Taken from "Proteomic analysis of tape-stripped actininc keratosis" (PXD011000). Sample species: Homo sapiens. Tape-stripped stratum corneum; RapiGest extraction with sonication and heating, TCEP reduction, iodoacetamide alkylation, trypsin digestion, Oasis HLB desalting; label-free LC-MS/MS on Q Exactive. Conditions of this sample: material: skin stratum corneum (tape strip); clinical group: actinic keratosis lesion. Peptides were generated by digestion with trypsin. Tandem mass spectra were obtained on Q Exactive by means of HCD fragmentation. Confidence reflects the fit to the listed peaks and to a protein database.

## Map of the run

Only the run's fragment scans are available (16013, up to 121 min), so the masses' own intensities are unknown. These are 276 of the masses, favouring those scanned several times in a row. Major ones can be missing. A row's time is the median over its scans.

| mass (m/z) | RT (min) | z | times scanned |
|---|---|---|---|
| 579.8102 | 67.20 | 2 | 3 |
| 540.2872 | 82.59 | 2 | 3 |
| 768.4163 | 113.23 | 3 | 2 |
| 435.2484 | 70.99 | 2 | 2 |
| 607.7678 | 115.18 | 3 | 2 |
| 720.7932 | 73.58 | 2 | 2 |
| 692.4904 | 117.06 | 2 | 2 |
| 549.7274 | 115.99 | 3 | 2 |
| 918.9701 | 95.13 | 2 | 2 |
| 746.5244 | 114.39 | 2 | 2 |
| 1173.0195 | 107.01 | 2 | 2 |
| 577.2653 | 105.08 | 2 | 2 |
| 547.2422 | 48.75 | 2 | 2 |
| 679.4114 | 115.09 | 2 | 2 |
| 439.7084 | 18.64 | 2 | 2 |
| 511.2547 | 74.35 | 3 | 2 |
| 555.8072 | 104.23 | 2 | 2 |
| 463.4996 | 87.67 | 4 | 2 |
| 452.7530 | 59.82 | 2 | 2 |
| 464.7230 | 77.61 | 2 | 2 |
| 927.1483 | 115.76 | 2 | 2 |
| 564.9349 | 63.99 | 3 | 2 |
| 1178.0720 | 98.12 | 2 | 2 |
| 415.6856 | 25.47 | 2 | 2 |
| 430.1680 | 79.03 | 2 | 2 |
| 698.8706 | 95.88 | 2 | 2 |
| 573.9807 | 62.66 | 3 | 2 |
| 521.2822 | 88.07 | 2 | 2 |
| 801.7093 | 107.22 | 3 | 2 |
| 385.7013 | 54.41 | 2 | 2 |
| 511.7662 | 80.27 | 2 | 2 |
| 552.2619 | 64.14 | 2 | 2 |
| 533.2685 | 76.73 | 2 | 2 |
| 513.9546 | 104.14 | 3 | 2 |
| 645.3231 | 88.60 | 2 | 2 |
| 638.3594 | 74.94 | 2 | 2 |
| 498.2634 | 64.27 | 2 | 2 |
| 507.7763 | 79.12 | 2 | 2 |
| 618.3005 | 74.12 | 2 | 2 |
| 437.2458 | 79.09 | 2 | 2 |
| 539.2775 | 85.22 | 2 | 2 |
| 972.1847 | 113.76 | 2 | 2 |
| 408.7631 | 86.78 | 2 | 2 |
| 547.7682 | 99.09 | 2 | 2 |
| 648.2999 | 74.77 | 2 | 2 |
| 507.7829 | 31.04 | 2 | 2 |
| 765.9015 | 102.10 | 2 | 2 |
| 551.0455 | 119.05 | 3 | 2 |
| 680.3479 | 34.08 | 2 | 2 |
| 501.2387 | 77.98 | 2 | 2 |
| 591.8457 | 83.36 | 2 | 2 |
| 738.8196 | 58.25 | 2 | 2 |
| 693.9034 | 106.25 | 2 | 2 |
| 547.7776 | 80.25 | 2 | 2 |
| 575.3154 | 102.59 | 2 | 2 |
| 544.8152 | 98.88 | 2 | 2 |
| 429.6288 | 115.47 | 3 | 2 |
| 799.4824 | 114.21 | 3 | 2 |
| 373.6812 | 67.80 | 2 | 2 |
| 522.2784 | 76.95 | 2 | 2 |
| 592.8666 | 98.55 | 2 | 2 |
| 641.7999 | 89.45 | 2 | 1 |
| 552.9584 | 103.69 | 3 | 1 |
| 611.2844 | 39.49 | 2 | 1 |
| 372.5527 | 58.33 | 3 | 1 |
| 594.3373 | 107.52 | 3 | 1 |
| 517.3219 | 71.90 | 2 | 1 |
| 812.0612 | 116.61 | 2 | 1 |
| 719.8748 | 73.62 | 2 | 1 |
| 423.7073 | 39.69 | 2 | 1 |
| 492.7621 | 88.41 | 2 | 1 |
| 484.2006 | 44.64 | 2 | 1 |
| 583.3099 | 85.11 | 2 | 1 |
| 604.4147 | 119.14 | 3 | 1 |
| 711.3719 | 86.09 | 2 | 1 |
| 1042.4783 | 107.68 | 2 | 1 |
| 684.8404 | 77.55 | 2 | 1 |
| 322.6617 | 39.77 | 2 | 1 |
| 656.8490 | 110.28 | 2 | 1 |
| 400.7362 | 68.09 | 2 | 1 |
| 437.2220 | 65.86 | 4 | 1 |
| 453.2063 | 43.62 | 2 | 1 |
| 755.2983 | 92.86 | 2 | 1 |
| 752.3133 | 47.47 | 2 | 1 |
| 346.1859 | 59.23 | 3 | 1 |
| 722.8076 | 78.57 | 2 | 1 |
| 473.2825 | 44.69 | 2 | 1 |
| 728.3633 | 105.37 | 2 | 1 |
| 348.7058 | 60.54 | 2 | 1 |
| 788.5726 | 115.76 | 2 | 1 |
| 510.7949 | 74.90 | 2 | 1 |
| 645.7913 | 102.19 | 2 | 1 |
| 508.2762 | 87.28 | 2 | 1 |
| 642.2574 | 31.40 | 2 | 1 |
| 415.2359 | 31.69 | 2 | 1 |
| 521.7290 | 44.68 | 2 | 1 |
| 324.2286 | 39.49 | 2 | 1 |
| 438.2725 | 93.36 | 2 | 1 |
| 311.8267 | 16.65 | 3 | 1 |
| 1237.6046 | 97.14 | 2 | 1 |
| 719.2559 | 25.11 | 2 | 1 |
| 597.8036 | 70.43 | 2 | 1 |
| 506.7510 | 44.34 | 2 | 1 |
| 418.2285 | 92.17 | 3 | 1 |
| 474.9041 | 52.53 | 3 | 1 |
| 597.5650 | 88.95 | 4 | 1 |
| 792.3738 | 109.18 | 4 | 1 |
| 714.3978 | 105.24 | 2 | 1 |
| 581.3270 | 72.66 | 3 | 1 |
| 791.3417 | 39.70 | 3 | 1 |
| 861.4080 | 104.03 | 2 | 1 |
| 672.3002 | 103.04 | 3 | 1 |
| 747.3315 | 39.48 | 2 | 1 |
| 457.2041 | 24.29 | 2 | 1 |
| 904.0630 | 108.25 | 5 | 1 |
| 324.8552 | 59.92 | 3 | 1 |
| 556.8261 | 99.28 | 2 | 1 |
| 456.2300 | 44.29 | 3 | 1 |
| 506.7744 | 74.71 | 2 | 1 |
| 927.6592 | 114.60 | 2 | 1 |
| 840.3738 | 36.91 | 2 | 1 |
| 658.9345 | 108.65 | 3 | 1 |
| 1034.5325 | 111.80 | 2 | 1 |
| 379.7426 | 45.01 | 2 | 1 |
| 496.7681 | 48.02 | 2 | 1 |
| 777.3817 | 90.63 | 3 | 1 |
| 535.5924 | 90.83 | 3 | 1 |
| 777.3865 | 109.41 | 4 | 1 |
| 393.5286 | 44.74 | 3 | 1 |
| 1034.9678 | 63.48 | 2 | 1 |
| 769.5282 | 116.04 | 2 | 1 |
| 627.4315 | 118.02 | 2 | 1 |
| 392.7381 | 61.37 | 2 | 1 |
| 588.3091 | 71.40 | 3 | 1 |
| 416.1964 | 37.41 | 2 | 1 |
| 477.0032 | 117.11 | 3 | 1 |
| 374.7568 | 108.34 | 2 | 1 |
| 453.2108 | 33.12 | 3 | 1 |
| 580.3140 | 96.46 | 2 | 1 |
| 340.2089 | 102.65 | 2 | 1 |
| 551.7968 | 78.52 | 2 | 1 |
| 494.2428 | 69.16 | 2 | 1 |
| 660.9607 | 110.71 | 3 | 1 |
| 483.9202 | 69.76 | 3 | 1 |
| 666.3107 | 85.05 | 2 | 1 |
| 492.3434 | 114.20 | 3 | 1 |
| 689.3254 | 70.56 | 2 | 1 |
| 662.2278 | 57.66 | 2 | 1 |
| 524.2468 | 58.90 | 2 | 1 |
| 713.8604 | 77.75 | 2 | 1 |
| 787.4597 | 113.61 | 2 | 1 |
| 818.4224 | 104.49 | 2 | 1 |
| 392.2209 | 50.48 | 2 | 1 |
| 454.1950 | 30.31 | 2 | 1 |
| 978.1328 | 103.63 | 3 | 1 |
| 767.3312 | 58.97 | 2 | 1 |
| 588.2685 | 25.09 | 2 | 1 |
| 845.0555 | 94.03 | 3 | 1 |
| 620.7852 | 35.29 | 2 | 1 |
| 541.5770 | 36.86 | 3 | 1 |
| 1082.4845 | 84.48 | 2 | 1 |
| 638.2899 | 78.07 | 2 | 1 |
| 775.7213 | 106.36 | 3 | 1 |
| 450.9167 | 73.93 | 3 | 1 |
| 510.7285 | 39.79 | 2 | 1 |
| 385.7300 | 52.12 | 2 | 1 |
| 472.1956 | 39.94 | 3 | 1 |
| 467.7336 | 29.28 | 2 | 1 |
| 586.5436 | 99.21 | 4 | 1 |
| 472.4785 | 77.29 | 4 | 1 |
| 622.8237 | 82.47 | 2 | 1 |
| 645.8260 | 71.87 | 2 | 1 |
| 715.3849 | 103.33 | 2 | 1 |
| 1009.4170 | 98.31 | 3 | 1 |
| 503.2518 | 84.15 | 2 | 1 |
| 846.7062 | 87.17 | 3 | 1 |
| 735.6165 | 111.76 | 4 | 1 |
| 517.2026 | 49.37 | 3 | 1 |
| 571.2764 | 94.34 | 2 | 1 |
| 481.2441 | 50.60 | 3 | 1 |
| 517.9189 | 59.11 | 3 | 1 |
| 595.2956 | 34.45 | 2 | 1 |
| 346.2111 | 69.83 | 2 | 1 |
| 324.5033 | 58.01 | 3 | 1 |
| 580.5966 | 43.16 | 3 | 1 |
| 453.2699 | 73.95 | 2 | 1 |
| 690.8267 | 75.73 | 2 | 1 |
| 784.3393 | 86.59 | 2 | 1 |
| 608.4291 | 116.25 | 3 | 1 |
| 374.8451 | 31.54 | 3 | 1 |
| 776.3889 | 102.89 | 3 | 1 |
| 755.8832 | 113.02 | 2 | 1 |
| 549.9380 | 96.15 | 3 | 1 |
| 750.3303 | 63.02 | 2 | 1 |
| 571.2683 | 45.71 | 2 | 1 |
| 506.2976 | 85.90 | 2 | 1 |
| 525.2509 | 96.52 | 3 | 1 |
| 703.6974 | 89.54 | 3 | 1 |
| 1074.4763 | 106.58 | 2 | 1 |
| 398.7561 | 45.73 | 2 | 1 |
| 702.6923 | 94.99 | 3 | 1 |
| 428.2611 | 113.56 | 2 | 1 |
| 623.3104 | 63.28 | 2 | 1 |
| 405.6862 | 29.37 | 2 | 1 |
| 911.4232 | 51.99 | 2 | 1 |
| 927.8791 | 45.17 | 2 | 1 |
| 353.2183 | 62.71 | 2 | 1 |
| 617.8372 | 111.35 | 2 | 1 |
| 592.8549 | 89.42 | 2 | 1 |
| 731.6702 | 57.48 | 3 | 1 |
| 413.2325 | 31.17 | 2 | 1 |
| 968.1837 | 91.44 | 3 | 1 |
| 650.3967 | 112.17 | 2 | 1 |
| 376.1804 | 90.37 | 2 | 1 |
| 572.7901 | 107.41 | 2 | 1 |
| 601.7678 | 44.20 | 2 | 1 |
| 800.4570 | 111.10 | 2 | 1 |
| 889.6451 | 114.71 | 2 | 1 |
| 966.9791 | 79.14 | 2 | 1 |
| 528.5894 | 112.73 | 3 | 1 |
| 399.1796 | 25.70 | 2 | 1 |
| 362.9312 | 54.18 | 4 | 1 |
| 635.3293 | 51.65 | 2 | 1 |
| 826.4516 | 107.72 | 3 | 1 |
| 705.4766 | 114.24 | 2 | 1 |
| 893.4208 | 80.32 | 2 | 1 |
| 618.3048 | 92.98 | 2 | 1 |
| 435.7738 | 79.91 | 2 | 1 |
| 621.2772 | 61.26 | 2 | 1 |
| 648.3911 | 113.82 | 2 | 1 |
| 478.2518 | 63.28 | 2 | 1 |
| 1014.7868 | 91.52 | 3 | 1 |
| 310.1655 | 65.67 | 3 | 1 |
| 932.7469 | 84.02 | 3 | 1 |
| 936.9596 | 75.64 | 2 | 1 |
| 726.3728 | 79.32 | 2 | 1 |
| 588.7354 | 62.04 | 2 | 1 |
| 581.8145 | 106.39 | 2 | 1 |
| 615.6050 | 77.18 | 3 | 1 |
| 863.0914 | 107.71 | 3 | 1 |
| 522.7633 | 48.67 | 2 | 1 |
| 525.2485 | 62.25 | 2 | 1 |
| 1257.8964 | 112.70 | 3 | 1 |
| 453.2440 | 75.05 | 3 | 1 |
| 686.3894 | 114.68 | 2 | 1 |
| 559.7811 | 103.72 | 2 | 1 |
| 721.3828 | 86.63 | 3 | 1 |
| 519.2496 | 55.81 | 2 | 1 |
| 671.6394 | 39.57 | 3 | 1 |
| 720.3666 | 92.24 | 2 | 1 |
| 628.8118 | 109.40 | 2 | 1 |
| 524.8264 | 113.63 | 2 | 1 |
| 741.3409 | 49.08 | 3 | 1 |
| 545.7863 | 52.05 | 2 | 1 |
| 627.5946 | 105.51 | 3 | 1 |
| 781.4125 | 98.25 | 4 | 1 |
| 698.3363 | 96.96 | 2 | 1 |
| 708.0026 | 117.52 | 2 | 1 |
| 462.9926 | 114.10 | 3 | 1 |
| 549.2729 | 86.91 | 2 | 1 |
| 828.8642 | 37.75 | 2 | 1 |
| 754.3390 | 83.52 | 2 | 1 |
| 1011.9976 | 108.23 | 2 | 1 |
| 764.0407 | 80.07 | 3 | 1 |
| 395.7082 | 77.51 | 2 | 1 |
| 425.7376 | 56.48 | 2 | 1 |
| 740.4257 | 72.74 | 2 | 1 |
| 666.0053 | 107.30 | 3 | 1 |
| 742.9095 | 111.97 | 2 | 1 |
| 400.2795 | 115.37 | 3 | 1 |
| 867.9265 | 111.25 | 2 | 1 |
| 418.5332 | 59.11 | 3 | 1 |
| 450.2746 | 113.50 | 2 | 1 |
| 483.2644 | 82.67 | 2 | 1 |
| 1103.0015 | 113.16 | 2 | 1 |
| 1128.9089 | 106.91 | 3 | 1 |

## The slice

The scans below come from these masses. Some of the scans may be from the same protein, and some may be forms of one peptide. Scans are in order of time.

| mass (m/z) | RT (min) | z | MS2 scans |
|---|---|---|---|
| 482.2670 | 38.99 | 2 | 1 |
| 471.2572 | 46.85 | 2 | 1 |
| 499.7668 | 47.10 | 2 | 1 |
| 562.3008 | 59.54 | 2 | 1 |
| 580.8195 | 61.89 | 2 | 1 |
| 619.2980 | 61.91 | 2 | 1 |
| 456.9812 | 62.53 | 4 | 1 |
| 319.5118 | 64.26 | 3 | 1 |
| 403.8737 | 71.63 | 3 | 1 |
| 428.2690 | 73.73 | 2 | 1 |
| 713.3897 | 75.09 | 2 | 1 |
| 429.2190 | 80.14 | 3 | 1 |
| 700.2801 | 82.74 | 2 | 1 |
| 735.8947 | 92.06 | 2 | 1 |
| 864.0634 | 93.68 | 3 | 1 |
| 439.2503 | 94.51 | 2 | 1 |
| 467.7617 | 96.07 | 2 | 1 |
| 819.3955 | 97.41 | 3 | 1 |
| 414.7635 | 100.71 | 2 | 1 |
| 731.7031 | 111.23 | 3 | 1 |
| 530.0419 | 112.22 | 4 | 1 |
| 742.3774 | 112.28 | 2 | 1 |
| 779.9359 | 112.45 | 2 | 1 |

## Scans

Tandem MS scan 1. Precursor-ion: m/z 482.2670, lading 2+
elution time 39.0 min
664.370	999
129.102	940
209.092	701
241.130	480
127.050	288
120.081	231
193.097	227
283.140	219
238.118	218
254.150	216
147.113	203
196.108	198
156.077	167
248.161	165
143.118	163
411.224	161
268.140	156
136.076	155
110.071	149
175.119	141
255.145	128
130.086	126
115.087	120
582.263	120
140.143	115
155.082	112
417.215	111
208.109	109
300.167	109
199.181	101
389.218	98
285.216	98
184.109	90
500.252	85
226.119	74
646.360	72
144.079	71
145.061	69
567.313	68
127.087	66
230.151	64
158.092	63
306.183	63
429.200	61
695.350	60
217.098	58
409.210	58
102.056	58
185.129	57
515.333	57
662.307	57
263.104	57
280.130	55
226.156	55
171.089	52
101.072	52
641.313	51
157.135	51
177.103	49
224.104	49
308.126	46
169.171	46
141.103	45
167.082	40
Top hit: [+57.0215]-NKPGVYTK (0.70)
Source protein: Trypsin (P00761, Sus scrofa) (or a close relative), a common contaminant, if the peptide is right
Ion assignments:
129.10  y1-H2O
130.09  y1-NH3
136.08  imm Y
144.08  a1
147.11  y1
230.15  y2-H2O
248.16  y2
254.15  int(PGV)
283.14  b2-NH3
300.17  b2
409.21  b7(2+)
411.22  y3
417.22  int(PGVY)
567.31  y5
646.36  y6-H2O
664.37  y6

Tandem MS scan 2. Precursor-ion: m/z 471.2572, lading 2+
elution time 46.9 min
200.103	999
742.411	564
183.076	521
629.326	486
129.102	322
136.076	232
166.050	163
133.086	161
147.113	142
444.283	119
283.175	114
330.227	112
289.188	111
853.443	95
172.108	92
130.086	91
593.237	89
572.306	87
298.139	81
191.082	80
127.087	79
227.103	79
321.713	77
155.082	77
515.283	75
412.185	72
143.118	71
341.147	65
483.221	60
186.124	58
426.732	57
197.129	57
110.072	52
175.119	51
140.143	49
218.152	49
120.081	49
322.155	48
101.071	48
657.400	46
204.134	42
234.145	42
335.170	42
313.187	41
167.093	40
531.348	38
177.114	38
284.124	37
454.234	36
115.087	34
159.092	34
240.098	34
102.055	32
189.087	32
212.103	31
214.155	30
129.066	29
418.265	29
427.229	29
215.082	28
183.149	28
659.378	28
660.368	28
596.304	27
Top hit: AQLGGPEAAK (0.99)
Source protein: Heat shock protein beta-1 (HSPB1, P04792)
Ion assignments:
101.07  imm Q
102.06  imm E
127.09  int(GP-CO)
129.10  y1-H2O
130.09  y1-NH3
147.11  y1
155.08  int(GP)
172.11  a2
183.08  b2-NH3
200.10  b2
212.10  int(GGP)
218.15  y2
227.10  int(PE)
284.12  int(GPE)
289.19  y3
298.14  int(PEA)
313.19  b3
341.15  int(GGPE)
426.73  y9-H2O(2+)
427.23  b5
515.28  y5
572.31  y6
629.33  y7
742.41  y8
853.44  y9-NH3

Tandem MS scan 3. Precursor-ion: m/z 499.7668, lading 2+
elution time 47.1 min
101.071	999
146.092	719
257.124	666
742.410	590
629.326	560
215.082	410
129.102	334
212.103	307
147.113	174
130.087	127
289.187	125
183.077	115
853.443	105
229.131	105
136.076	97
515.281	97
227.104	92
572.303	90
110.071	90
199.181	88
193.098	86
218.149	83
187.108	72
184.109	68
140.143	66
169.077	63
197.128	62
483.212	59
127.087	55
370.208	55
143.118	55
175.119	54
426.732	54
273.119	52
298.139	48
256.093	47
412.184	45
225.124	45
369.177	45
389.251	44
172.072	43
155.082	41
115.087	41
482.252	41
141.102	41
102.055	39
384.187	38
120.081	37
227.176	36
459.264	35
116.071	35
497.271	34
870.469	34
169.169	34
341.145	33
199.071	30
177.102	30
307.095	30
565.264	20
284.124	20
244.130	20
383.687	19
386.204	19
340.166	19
Compared with scan 2, this peptide measures about 57.02 Da heavier. Shared peaks include that scan's y1, y2, y3, y5, y6, y7 and y8. Shifted by that mass: scan 2's b2 to 257.12, b3 to 370.21.
Top hit: [+57.0215]-AQLGGPEAAK (0.90)
Source protein: Heat shock protein beta-1 (HSPB1, P04792)
Ion assignments:
101.07  a1
102.06  imm E
127.09  int(GP-CO)
129.10  y1-H2O
130.09  y1-NH3
147.11  y1
155.08  int(GP)
212.10  int(GGP)
218.15  y2
227.10  int(PE)
229.13  a2
257.12  b2
284.12  int(GPE)
289.19  y3
298.14  int(PEA)
341.15  int(GGPE)
369.18  int(PEAA)
370.21  b3
426.73  y9-H2O(2+)
497.27  y5-H2O
515.28  y5
572.30  y6
629.33  y7
742.41  y8
853.44  y9-NH3
870.47  y9

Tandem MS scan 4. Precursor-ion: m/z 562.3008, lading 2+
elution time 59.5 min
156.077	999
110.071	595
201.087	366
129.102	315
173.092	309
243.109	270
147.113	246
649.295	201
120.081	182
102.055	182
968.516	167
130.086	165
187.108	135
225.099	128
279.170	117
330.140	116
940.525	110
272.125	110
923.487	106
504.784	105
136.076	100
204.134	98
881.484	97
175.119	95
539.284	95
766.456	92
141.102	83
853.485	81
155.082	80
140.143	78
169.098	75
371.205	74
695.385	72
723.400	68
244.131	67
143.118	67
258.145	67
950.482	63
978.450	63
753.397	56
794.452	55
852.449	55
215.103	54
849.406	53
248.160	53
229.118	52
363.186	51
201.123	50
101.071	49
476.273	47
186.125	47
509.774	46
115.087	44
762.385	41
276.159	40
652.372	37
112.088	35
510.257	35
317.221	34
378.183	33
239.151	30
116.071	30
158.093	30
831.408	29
Top hit: DVRPINVSSH (0.90)
Source protein: Kallikrein-5 (KLK5, Q9Y337)
Ion assignments:
110.07  imm H
112.09  imm R-NH3
156.08  y1
187.11  a2
215.10  b2
225.10  y2-H2O
243.11  y2
330.14  y3
371.21  b3
504.78  y9(2+)
695.39  b6
766.46  a7
794.45  b7
853.49  a8
881.48  b8
940.53  a9
968.52  b9

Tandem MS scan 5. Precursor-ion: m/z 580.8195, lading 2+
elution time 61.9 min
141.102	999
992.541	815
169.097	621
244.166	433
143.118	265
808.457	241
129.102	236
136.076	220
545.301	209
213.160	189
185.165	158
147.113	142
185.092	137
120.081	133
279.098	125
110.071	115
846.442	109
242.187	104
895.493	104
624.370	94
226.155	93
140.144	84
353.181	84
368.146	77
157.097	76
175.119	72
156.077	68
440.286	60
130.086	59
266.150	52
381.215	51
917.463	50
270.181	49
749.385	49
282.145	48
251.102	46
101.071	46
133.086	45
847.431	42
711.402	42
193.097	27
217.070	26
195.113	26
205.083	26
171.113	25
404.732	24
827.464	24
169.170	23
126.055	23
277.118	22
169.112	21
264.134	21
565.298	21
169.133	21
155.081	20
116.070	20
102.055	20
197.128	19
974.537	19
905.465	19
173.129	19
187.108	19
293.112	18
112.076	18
Top hit: APPSPSPSPVPK (0.99)
Source protein: Lysosome-associated membrane glycoprotein 1 (LAMP1, P11279)
Ion assignments:
129.10  y1-H2O
130.09  y1-NH3
141.10  a2
147.11  y1
157.10  int(PS-CO)
169.10  b2
169.13  int(PV-CO)
185.09  int(PS)
195.11  int(PP)
197.13  int(PV)
226.16  y2-H2O
244.17  y2
264.13  int(PPS-H2O)
266.15  b3
282.15  int(PPS)
353.18  b4
381.22  int(PSPV)
404.73  y8(2+)
440.29  y4
545.30  y11(2+)
565.30  int(PSPSPV)
624.37  y6
711.40  y7
808.46  y8
895.49  y9
974.54  y10-H2O
992.54  y10

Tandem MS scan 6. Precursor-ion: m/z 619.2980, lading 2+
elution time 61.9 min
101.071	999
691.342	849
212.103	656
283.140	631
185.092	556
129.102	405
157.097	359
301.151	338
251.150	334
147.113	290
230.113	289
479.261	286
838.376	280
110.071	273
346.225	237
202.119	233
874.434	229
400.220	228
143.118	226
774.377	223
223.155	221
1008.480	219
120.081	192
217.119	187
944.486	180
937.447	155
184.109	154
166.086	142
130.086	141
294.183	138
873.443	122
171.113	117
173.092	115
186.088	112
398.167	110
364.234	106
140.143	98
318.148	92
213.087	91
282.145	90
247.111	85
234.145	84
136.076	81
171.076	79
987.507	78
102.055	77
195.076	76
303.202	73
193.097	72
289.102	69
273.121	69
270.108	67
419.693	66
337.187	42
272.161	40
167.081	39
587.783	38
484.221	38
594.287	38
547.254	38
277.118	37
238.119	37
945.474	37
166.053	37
Top hit: [+57.0215]-ATAVM[+15.9949]PDGQFK (0.70)
Source protein: Peroxiredoxin-1 (PRDX1, Q06830), if the peptide is right
Ion assignments:
101.07  a1
120.08  imm F
129.10  y1-H2O
130.09  y1-NH3
143.12  int(AV-CO)
147.11  y1
171.11  int(AV)
173.09  int(TA)
185.09  int(PD-CO)
186.09  int(GQ)
202.12  a2
212.10  b2-H2O
213.09  int(PD)
230.11  b2
247.11  int(VM[+15.9949])
270.11  int(PDG)
272.16  int(TAV)
283.14  b3-H2O
294.18  y2
301.15  b3
318.15  int(AVM[+15.9949])
398.17  int(PDGQ)
400.22  b4
419.69  y7(2+)
479.26  y4
547.25  b5
594.29  y5
691.34  y6
774.38  y7-CH4SO
838.38  y7
873.44  y8-CH4SO
937.45  y8
944.49  y9-CH4SO
1008.48  y9

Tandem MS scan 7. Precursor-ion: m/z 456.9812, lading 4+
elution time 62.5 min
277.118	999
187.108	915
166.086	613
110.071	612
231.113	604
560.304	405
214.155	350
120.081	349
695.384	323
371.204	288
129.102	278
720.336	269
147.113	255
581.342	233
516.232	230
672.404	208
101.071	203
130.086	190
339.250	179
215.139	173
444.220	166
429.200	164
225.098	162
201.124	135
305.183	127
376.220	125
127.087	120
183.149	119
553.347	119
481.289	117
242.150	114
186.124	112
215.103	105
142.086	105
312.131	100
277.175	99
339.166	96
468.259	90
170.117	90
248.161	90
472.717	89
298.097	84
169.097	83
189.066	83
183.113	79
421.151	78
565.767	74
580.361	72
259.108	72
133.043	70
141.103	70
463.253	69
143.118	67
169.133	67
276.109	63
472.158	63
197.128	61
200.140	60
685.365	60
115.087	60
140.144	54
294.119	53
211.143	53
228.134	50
Relative to scan 4, the neutral mass is about 701.31 Da heavier. Recurring here: scan 4's b2, b3 and b6.
Top hit: DVRPINVSSHC[+57.0215]PSAGTK (0.99)
Source protein: Kallikrein-5 (KLK5, Q9Y337)
Ion assignments:
110.07  imm H
129.10  y1-H2O
130.09  y1-NH3
133.04  imm C(cam)
147.11  y1
187.11  a2
215.10  b2
248.16  y2
294.12  int(SSH-H2O)
305.18  y3
312.13  int(SSH)
371.20  b3
376.22  y4
429.20  y8(2+)
463.25  y5
468.26  b4
472.16  int(SSHC[+57.0215])
472.72  y9(2+)
481.29  int(RPIN)
516.23  y10(2+)
553.35  a5
560.30  y6
565.77  y11(2+)
581.34  b5
695.38  b6
720.34  y7

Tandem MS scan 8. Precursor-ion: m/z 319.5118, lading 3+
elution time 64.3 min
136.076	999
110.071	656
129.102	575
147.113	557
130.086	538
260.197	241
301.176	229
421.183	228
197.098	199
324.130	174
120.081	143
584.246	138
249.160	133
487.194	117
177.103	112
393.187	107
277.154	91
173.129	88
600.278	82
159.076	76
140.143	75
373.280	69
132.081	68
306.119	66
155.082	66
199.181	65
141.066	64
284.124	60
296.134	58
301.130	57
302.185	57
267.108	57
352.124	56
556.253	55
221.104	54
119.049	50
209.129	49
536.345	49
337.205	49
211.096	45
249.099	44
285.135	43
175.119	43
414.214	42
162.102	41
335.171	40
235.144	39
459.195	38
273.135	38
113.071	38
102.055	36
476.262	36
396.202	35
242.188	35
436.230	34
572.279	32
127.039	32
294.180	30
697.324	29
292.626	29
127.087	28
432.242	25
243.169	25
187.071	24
Top hit: PGEHYILK (0.99)
Source protein: Arginase-1 (ARG1, P05089)
Ion assignments:
102.06  imm E
110.07  imm H
127.09  a2
129.10  y1-H2O
130.09  y1-NH3
136.08  imm Y
147.11  y1
155.08  b2
159.08  int(GE-CO)
187.07  int(GE)
211.10  b4(2+)
242.19  y2-H2O
243.17  y2-NH3
249.10  int(EH-H2O)
249.16  int(YI-CO)
260.20  y2
267.11  int(EH)
273.14  int(HY-CO)
277.15  int(YI)
284.12  b3
292.63  b5(2+)
301.13  int(HY)
306.12  int(GEH-H2O)
324.13  int(GEH)
337.21  y5(2+)
373.28  y3
393.19  a4
414.21  int(HYI)
421.18  b4
487.19  int(GEHY)
536.35  y4
556.25  a5
584.25  b5
697.32  b6

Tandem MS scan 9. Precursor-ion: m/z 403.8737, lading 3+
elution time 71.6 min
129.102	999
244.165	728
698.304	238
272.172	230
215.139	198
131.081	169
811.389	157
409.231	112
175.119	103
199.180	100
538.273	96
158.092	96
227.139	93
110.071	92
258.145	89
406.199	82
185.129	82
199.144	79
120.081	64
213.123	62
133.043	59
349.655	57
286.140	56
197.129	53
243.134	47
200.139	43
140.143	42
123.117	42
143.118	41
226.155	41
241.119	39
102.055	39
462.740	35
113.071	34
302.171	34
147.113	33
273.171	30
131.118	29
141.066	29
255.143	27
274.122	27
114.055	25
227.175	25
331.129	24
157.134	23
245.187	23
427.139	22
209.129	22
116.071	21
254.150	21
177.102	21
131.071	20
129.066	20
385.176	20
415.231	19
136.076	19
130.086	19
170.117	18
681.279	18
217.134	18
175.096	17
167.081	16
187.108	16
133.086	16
Top hit: [+57.0215]-VEILC[+57.0215]EHPR (0.60) / VE[+57.0215]ILC[+57.0215]EHPR (0.10)
Source protein: Galectin-related protein (LGALSL, Q3ZCW2), if the peptide is right
Ion assignments, taking the likeliest candidate:
102.06  imm E
110.07  imm H
129.10  a1
133.04  imm C(cam)
158.09  y1-NH3
175.12  y1
199.18  int(IL-CO)
215.14  int(EI-CO)
227.18  int(IL)
243.13  int(EI)
255.14  y2-NH3
258.15  a2
272.17  y2
274.12  int(LC[+57.0215])
286.14  b2
349.66  y5(2+)
406.20  y6(2+)
409.23  y3
427.14  int(C[+57.0215]EH)
462.74  y7(2+)
538.27  y4
681.28  y5-NH3
698.30  y5
811.39  y6

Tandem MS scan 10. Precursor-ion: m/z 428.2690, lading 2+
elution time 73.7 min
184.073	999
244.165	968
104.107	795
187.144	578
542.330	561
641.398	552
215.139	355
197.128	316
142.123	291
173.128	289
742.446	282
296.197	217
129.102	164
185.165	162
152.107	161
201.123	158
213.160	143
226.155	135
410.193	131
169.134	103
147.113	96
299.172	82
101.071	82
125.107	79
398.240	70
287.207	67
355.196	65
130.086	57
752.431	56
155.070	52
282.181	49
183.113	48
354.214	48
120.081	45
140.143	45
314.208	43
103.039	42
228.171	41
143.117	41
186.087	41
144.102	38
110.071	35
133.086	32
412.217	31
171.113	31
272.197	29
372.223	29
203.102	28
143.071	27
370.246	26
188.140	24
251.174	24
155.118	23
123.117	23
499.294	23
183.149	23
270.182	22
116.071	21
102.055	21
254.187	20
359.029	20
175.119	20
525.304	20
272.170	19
Top hit: QGLTVLPK (0.40)
Ion assignments:
101.07  a1
129.10  y1-H2O
130.09  y1-NH3
147.11  y1
186.09  b2
226.16  y2-H2O
244.17  y2
270.18  y5-H2O(2+)
299.17  b3

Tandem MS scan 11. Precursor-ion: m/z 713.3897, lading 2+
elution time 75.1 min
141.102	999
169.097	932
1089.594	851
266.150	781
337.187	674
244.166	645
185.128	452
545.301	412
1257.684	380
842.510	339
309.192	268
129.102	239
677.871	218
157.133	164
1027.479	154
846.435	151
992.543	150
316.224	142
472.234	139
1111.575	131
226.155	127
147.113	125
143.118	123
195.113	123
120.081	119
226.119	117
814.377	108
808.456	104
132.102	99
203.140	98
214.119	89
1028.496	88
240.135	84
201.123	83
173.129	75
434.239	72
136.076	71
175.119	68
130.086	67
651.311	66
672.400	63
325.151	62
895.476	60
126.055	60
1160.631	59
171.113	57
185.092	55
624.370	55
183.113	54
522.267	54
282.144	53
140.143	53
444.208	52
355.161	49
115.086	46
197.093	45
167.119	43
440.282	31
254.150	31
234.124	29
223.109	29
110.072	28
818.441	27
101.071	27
Compared with scan 5, this peptide measures about 265.14 Da heavier. Recurring here: that scan's b3, y1, y2, y4, y6, y8, y10 and y11(2+). Moved by the same mass: scan 5's y9 to 1160.63 (y12 here).
Top hit: APPAPPSPSPSPVPK (0.99)
Source protein: Lysosome-associated membrane glycoprotein 1 (LAMP1, P11279)
Ion assignments:
129.10  y1-H2O
130.09  y1-NH3
141.10  a2
147.11  y1
167.12  int(PP-CO)
169.10  b2
185.09  int(PS)
195.11  int(PP)
226.16  y2-H2O
244.17  y2
266.15  b3
282.14  int(PPS)
309.19  a4
337.19  b4
434.24  b5
440.28  y4
545.30  y11(2+)
624.37  y6
677.87  y14(2+)
808.46  y8
992.54  y10
1089.59  y11
1160.63  y12
1257.68  y13

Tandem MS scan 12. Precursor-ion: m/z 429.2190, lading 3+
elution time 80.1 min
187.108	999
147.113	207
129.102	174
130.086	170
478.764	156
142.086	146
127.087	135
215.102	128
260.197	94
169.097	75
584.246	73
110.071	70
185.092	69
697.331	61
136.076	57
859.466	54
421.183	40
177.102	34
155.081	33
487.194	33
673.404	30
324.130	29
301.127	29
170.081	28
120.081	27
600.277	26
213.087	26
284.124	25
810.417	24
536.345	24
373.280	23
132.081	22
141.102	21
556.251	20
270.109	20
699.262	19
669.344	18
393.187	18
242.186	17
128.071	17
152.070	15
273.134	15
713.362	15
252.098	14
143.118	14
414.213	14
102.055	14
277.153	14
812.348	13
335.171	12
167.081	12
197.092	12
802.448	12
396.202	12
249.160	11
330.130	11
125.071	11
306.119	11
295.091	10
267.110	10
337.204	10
Relative to scan 8, the neutral mass is about 329.12 Da heavier. Recurring here: that scan's y1, y2, y3, y4 and y5(2+).
Top hit: DVDPGEHYILK (0.99)
Source protein: Arginase-1 (ARG1, P05089)
Ion assignments:
102.06  imm E
110.07  imm H
127.09  int(PG-CO)
129.10  y1-H2O
130.09  y1-NH3
136.08  imm Y
147.11  y1
155.08  int(PG)
185.09  int(DP-CO)
187.11  a2
197.09  b2-H2O
213.09  int(DP)
215.10  b2
242.19  y2-H2O
249.16  int(YI-CO)
260.20  y2
267.11  int(EH)
270.11  int(DPG)
273.13  int(HY-CO)
277.15  int(YI)
284.12  int(PGE)
301.13  int(HY)
306.12  int(GEH-H2O)
324.13  int(GEH)
330.13  b3
337.20  y5(2+)
373.28  y3
414.21  int(HYI)
421.18  int(PGEH)
478.76  y8(2+)
487.19  int(GEHY)
536.35  y4
584.25  int(PGEHY)
673.40  y5
697.33  int(PGEHYI)
802.45  y6
859.47  y7

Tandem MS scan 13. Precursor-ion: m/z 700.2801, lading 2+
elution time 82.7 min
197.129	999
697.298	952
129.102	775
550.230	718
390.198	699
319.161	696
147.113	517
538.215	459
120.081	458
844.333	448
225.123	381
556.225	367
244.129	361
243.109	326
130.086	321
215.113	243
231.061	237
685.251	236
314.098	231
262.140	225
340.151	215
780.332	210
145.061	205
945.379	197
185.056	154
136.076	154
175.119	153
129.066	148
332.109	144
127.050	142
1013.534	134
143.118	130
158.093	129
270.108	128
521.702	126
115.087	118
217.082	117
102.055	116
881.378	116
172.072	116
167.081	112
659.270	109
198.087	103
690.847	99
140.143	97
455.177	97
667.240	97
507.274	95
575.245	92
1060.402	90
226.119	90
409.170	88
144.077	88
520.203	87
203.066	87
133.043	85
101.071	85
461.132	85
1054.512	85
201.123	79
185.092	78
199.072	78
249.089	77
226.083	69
Top hit: [-17.0265]-QIDDTM[+15.9949]FC[+57.0215]AGDK (0.99)
Source protein: Kallikrein-5 (KLK5, Q9Y337)
Ion assignments:
101.07  imm Q
120.08  imm F
129.07  int(AG)
129.10  y1-H2O
130.09  y1-NH3
133.04  imm C(cam)
147.11  y1
197.13  a2
199.07  int(DT-H2O)
203.07  int(DD-CO)
217.08  int(DT)
225.12  b2
231.06  int(DD)
244.13  y2-H2O
249.09  int(TM[+15.9949])
262.14  y2
314.10  int(DDT-H2O)
319.16  y3
332.11  int(DDT)
340.15  b3
390.20  y4
455.18  b4
521.70  y9-H2O(2+)
538.22  b5-H2O
550.23  y5
556.23  b5
685.25  b6-H2O
697.30  y6
780.33  y7-CH4SO
844.33  y7
881.38  y8-CH4SO
945.38  y8
1060.40  y9

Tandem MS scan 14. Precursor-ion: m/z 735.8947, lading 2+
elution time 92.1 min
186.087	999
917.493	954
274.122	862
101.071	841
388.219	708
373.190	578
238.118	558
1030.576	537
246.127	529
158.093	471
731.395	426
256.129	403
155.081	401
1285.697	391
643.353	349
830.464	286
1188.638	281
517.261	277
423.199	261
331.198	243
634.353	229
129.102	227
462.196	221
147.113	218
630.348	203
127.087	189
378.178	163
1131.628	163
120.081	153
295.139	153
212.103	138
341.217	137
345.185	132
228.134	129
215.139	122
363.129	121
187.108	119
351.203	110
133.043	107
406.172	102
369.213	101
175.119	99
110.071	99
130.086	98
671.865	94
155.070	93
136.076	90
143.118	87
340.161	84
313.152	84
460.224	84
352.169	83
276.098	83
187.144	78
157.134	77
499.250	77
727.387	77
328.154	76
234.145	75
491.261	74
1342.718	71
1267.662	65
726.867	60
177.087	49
Top hit: [+57.0215]-AGPGTLSVTIEGPSK (0.85)
Source protein: Filamin-B (FLNB, O75369)
Ion assignments:
101.07  a1
127.09  int(GP-CO)
129.10  y1-H2O
130.09  y1-NH3
147.11  y1
155.08  int(GP)
158.09  a2
186.09  b2
187.11  int(SV)
187.14  int(TL-CO)
212.10  int(GPG)
215.14  int(TL)
234.15  y2
238.12  int(PGT-H2O)
256.13  int(PGT)
313.15  int(GPGT)
331.20  y3
340.16  b4
369.21  int(PGTL)
388.22  y4
423.20  b5-H2O
499.25  y5-H2O
517.26  y5
630.35  y6
634.35  y13-H2O(2+)
643.35  y13(2+)
671.87  y14(2+)
727.39  precursor-NH3(2+)
731.40  y7
830.46  y8
917.49  y9
1030.58  y10
1131.63  y11
1188.64  y12
1285.70  y13
1342.72  y14

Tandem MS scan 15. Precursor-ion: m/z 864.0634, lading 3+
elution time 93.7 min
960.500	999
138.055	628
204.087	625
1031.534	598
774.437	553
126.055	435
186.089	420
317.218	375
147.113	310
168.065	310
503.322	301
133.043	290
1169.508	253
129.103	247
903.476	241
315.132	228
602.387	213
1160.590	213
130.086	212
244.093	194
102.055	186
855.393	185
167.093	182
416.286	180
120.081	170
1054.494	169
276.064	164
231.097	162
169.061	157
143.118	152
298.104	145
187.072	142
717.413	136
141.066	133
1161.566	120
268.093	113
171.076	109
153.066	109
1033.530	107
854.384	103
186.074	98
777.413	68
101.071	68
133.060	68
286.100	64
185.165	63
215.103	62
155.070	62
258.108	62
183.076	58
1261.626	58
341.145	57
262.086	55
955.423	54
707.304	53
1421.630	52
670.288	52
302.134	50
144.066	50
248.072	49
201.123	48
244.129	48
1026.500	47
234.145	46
Top hit: ANEPTH[+57.0215]FTVDC[+57.0215]TEAGEGDVSVGIK (0.70)
Source protein: Filamin-B (FLNB, O75369), if the peptide is right
Ion assignments:
102.06  imm E
120.08  imm F
129.10  y1-H2O
130.09  y1-NH3
133.04  imm C(cam)
147.11  y1
169.06  b2-NH3
186.09  b2
187.07  int(GE)
201.12  int(TV)
215.10  int(VD)
231.10  int(TE)
244.09  int(NE)
244.13  int(SVG)
248.07  int(DC[+57.0215]-CO)
258.11  int(EAG)
262.09  int(C[+57.0215]T)
276.06  int(DC[+57.0215])
298.10  b3-NH3
302.13  int(TEA)
315.13  b3
317.22  y3
341.15  int(NEP)
416.29  y4
503.32  y5
602.39  y6
707.30  b6
717.41  y7
774.44  y8
854.38  b7
903.48  y9
955.42  b8
960.50  y10
1026.50  a9
1031.53  y11
1054.49  b9
1160.59  y12
1169.51  b10
1261.63  y13

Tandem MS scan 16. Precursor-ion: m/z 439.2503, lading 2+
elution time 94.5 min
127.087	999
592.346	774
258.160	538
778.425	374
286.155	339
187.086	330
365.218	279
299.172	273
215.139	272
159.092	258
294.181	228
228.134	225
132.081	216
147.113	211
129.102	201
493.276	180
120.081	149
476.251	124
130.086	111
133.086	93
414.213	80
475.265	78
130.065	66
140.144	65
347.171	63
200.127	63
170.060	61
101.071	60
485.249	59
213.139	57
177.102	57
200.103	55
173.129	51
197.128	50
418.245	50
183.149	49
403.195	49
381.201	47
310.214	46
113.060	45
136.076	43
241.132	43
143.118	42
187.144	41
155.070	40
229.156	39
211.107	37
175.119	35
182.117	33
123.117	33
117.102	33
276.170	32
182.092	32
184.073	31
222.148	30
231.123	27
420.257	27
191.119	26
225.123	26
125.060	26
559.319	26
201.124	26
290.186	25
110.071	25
Top hit: VWVQAFK (0.99)
Source protein: Lysosome-associated membrane glycoprotein 1 (LAMP1, P11279)
Ion assignments:
101.07  imm Q
120.08  imm F
129.10  y1-H2O
130.09  y1-NH3
147.11  y1
159.09  imm W
200.10  int(QA)
228.13  int(VQ)
258.16  a2
276.17  y2-H2O
286.16  b2
294.18  y2
299.17  int(VQA)
347.17  int(QAF)
365.22  y3
381.20  y6-NH3(2+)
414.21  int(WVQ)
475.27  y4-H2O
476.25  y4-NH3
485.25  int(WVQA)
493.28  y4
592.35  y5
778.43  y6

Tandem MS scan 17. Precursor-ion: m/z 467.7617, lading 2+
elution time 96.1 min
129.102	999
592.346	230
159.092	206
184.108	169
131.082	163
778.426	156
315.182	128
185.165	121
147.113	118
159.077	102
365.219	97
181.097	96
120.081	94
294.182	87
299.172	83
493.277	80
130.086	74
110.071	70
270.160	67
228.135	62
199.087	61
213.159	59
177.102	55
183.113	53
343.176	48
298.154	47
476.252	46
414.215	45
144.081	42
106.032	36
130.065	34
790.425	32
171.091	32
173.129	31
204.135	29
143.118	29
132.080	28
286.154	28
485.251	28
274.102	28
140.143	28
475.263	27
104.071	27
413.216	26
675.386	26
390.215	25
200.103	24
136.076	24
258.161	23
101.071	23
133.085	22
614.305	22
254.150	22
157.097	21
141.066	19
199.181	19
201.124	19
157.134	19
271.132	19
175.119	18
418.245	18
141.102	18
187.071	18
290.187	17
Against scan 16, this peptide measures about 57.02 Da heavier. The peaks in common include scan 16's y1, y2, y3, y4, y5 and y6. Moved by the same mass: scan 16's b2 to 343.18.
Top hit: [+57.0215]-VWVQAFK (0.85)
Source protein: Lysosome-associated membrane glycoprotein 1 (LAMP1, P11279)
Ion assignments:
101.07  imm Q
120.08  imm F
129.10  a1
130.09  y1-NH3
147.11  y1
157.10  b1
159.09  imm W
200.10  int(QA)
228.14  int(VQ)
258.16  int(WV-CO)
286.15  int(WV)
294.18  y2
299.17  int(VQA)
315.18  a2
343.18  b2
365.22  y3
414.22  int(WVQ)
475.26  y4-H2O
476.25  y4-NH3
485.25  int(WVQA)
493.28  y4
592.35  y5
778.43  y6

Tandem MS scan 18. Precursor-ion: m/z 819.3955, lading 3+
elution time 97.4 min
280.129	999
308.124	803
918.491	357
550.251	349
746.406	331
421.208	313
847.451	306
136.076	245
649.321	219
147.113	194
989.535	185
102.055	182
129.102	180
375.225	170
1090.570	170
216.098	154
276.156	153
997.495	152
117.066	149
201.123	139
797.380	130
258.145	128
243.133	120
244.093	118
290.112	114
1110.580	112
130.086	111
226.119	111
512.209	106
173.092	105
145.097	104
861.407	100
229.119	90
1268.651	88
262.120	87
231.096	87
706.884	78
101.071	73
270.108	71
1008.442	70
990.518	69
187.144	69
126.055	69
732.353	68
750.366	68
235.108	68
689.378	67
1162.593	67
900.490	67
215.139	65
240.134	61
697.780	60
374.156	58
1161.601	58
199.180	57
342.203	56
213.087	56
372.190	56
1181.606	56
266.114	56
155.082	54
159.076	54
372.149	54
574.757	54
Top hit: [+57.0215]-SYIEVTEEGTEATAATGSNIVEK (0.70)
Source protein: Serpin B7 (SERPINB7, O75635), if the peptide is right
Ion assignments:
102.06  imm E
117.07  a1
129.10  y1-H2O
130.09  y1-NH3
136.08  imm Y
145.10  int(AT-CO)
147.11  y1
155.08  int(AT-H2O)
159.08  int(GT)
173.09  int(AT)
201.12  int(VT)
213.09  int(TE-H2O)
215.14  int(IE-CO)
229.12  int(EV)
231.10  int(TE)
243.13  int(IE)
258.15  y2-H2O
276.16  y2
280.13  a2
290.11  b2-H2O
308.12  b2
342.20  int(IEV)
372.19  int(GSNI)
375.23  y3
421.21  b3
550.25  b4
649.32  b5
689.38  y6
732.35  b6-H2O
746.41  y7
750.37  b6
847.45  y8
861.41  b7-H2O
918.49  y9
989.54  y10
1008.44  b8
1090.57  y11
1161.60  y12

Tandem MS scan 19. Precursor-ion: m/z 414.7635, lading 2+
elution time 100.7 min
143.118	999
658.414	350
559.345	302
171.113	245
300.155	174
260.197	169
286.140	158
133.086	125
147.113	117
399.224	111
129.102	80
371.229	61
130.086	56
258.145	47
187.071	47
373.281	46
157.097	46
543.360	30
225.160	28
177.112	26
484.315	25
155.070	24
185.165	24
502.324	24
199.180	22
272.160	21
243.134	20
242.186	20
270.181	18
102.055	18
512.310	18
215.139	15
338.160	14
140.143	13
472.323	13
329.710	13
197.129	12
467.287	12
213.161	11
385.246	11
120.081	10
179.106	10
Top hit: GLVGEIIK (0.90)
Source protein: Nucleoside diphosphate kinase B (NME2, P22392) (or a close relative)
Ion assignments:
102.06  imm E
129.10  y1-H2O
130.09  y1-NH3
143.12  a2
147.11  y1
157.10  int(VG)
171.11  b2
185.17  int(LV-CO)
187.07  int(GE)
213.16  int(LV)
215.14  int(EI-CO)
242.19  a3
243.13  int(EI)
260.20  y2
270.18  b3
286.14  int(VGE)
300.16  int(GEI)
329.71  y6(2+)
373.28  y3
399.22  int(LVGE)
484.32  y4-H2O
502.32  y4
559.35  y5
658.41  y6

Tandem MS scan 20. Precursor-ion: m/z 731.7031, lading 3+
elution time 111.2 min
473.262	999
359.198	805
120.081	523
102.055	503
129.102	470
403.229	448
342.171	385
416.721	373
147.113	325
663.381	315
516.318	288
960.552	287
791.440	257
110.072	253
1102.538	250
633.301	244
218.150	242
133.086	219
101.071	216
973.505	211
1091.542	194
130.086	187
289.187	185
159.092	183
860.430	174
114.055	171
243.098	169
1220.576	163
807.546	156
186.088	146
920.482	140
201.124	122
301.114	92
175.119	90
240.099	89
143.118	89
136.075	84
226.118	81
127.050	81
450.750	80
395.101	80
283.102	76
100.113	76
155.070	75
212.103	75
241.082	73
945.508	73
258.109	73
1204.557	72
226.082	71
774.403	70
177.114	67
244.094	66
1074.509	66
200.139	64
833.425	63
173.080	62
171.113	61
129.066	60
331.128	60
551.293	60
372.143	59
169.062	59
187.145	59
Top hit: LGEHNID[-18.0106]VLEGNEQFINAAK (0.60) / LGE[-18.0106]HNIDVLEGNEQFINAAK (0.25)
Source protein: Trypsin (P00761, Sus scrofa), a common contaminant
Ion assignments, taking the likeliest candidate:
101.07  imm Q
102.06  imm E
110.07  imm H
120.08  imm F
129.10  y1-H2O
130.09  y1-NH3
143.12  a2
147.11  y1
171.11  b2
200.14  y2-H2O
201.12  y2-NH3
218.15  y2
283.10  int(EGN-H2O)
289.19  y3
301.11  int(EGN)
403.23  y4
516.32  y5
663.38  y6
774.40  y7-NH3
791.44  y7
860.43  b8
920.48  y8
945.51  a9
973.51  b9
1074.51  y10-NH3
1091.54  y10
1102.54  b10
1220.58  y11

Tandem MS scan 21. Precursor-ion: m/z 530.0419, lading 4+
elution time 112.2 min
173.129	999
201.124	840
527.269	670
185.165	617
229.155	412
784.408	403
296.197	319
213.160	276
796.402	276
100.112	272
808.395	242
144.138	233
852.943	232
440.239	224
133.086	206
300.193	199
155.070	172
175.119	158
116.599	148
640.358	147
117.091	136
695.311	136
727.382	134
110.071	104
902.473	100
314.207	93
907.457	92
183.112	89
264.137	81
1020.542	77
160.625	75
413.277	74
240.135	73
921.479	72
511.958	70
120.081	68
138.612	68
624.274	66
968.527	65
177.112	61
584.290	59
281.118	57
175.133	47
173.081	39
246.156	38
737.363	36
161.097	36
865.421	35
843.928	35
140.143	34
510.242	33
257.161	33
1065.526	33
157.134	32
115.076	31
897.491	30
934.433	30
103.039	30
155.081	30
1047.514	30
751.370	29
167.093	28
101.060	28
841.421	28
Top hit: ISLVLGGDH[+57.0215]SLAIGSISGHAR (0.60) / ISLVLGGD[+57.0215]HSLAIGSISGHAR (0.05)
Source protein: Arginase-1 (ARG1, P05089), if the peptide is right
Ion assignments, taking the likeliest candidate:
110.07  imm H
173.13  a2
175.12  y1
183.11  b2-H2O
185.17  int(LV-CO)
201.12  b2
213.16  int(LV)
246.16  y2
264.14  y5(2+)
296.20  b3-H2O
300.19  int(SLV)
314.21  b3
413.28  b4
440.24  y4
510.24  y5-NH3
527.27  y5
640.36  y6
727.38  y7
784.41  y8
796.40  y16(2+)
852.94  y17(2+)
897.49  y9
902.47  y18(2+)
968.53  y10

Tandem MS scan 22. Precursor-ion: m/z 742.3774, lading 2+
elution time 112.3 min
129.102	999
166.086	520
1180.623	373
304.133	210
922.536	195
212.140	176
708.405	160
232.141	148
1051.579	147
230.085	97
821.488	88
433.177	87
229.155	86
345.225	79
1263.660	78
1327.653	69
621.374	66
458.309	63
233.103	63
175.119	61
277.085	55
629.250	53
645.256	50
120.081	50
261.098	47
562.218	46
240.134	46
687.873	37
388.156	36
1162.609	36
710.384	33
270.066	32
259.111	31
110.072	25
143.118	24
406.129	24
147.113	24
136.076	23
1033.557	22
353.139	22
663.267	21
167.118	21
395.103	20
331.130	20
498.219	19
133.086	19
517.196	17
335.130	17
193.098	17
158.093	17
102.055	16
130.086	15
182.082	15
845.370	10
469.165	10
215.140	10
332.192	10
Top hit: [+57.0215]-VM[+15.9949]EETLSYLLGR (0.85)
Source protein: Arginase-1 (ARG1, P05089)
Ion assignments:
102.06  imm E
129.10  a1
136.08  imm Y
158.09  y1-NH3
175.12  y1
215.14  int(TL)
232.14  y2
240.13  b2-CH4SO
277.09  int(M[+15.9949]E)
304.13  b2
345.23  y3
406.13  int(M[+15.9949]EE)
433.18  b3
458.31  y4
498.22  b4-CH4SO
562.22  b4
621.37  y5
645.26  b5-H2O
663.27  b5
708.41  y6
821.49  y7
845.37  b7-H2O
922.54  y8
1051.58  y9
1162.61  y10-H2O
1180.62  y10
1263.66  y11-CH4SO
1327.65  y11

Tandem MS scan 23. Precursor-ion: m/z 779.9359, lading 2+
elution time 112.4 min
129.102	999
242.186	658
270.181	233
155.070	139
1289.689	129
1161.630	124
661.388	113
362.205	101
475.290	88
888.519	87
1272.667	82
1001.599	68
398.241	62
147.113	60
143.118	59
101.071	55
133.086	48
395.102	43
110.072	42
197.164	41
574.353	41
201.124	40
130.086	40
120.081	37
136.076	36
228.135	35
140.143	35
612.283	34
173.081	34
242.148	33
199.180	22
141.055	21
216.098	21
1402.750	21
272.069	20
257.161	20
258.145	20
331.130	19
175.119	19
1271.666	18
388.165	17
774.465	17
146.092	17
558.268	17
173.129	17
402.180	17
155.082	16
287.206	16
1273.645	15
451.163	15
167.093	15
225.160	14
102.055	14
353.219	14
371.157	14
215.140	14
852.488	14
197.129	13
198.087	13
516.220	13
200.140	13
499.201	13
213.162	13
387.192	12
Top hit: [+57.0215]-VLQC[+57.0215]LNISVLSQK (0.65)
Source protein: Kallikrein-5 (KLK5, Q9Y337), if the peptide is right
Ion assignments:
101.07  imm Q
129.10  a1
130.09  y1-NH3
147.11  y1
173.13  int(IS-CO)
198.09  int(SQ-H2O)
200.14  int(LN-CO)
201.12  int(IS)
213.16  int(VL)
216.10  int(SQ)
228.14  int(LN)
242.15  int(LQ)
242.19  a2
257.16  y2-H2O
258.15  y2-NH3
270.18  b2
362.21  y3
388.17  int(C[+57.0215]LN)
398.24  b3
402.18  int(LQC[+57.0215])
475.29  y4
516.22  int(QC[+57.0215]LN)
558.27  b4
574.35  y5
661.39  y6
774.47  y7
888.52  y8
1001.60  y9
1161.63  y10
1271.67  y11-H2O
1272.67  y11-NH3
1289.69  y11

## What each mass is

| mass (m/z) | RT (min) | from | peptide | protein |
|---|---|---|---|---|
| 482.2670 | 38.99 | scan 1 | [+57.0215]-NKPGVYTK (uncertain) | Trypsin (P00761) of Sus scrofa (or a close relative), a contaminant, if the peptide is right |
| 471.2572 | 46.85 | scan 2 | AQLGGPEAAK | HSPB1 |
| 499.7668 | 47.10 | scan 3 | [+57.0215]-AQLGGPEAAK | HSPB1 |
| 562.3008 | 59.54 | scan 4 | DVRPINVSSH | KLK5 |
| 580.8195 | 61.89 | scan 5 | APPSPSPSPVPK | LAMP1 |
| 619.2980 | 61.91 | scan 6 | [+57.0215]-ATAVM[+15.9949]PDGQFK (uncertain) | PRDX1, if the peptide is right |
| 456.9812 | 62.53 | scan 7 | DVRPINVSSHC[+57.0215]PSAGTK | KLK5 |
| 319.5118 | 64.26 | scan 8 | PGEHYILK | ARG1 |
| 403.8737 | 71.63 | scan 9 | [+57.0215]-VEILC[+57.0215]EHPR (uncertain) | LGALSL, if the peptide is right |
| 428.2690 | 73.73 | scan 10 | QGLTVLPK (only a guess) | - |
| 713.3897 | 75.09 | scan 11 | APPAPPSPSPSPVPK | LAMP1 |
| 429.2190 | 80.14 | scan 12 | DVDPGEHYILK | ARG1 |
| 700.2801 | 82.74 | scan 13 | [-17.0265]-QIDDTM[+15.9949]FC[+57.0215]AGDK | KLK5 |
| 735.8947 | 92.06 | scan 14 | [+57.0215]-AGPGTLSVTIEGPSK | FLNB |
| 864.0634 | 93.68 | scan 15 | ANEPTH[+57.0215]FTVDC[+57.0215]TEAGEGDVSVGIK (uncertain) | FLNB, if the peptide is right |
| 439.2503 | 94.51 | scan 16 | VWVQAFK | LAMP1 |
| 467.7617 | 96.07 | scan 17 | [+57.0215]-VWVQAFK | LAMP1 |
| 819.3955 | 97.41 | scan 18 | [+57.0215]-SYIEVTEEGTEATAATGSNIVEK (uncertain) | SERPINB7, if the peptide is right |
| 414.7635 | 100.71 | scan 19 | GLVGEIIK | NME2 (or a close relative) |
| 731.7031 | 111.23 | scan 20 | LGEHNID[-18.0106]VLEGNEQFINAAK (site uncertain) | Trypsin (P00761) of Sus scrofa, a contaminant |
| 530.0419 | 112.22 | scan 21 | ISLVLGGDH[+57.0215]SLAIGSISGHAR (uncertain) | ARG1, if the peptide is right |
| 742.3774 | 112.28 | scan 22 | [+57.0215]-VM[+15.9949]EETLSYLLGR | ARG1 |
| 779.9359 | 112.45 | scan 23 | [+57.0215]-VLQC[+57.0215]LNISVLSQK (uncertain) | KLK5, if the peptide is right |

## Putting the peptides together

- Scans 4, 7 and 13: 3 peptides of Kallikrein-5 (KLK5, Q9Y337). These scans cover residues 168-184 and 224-235 of its 293 residues. Scan 23 may belong here too.
- Scans 5, 11, 16 and 17: 3 peptides of Lysosome-associated membrane glycoprotein 1 (LAMP1, P11279). These scans cover residues 201-215 and 357-363 of its 417 residues.
- Scans 8, 12 and 22: 3 peptides of Arginase-1 (ARG1, P05089). These scans cover residues 181-191 and 211-222 of its 322 residues. Scan 21 may belong here too.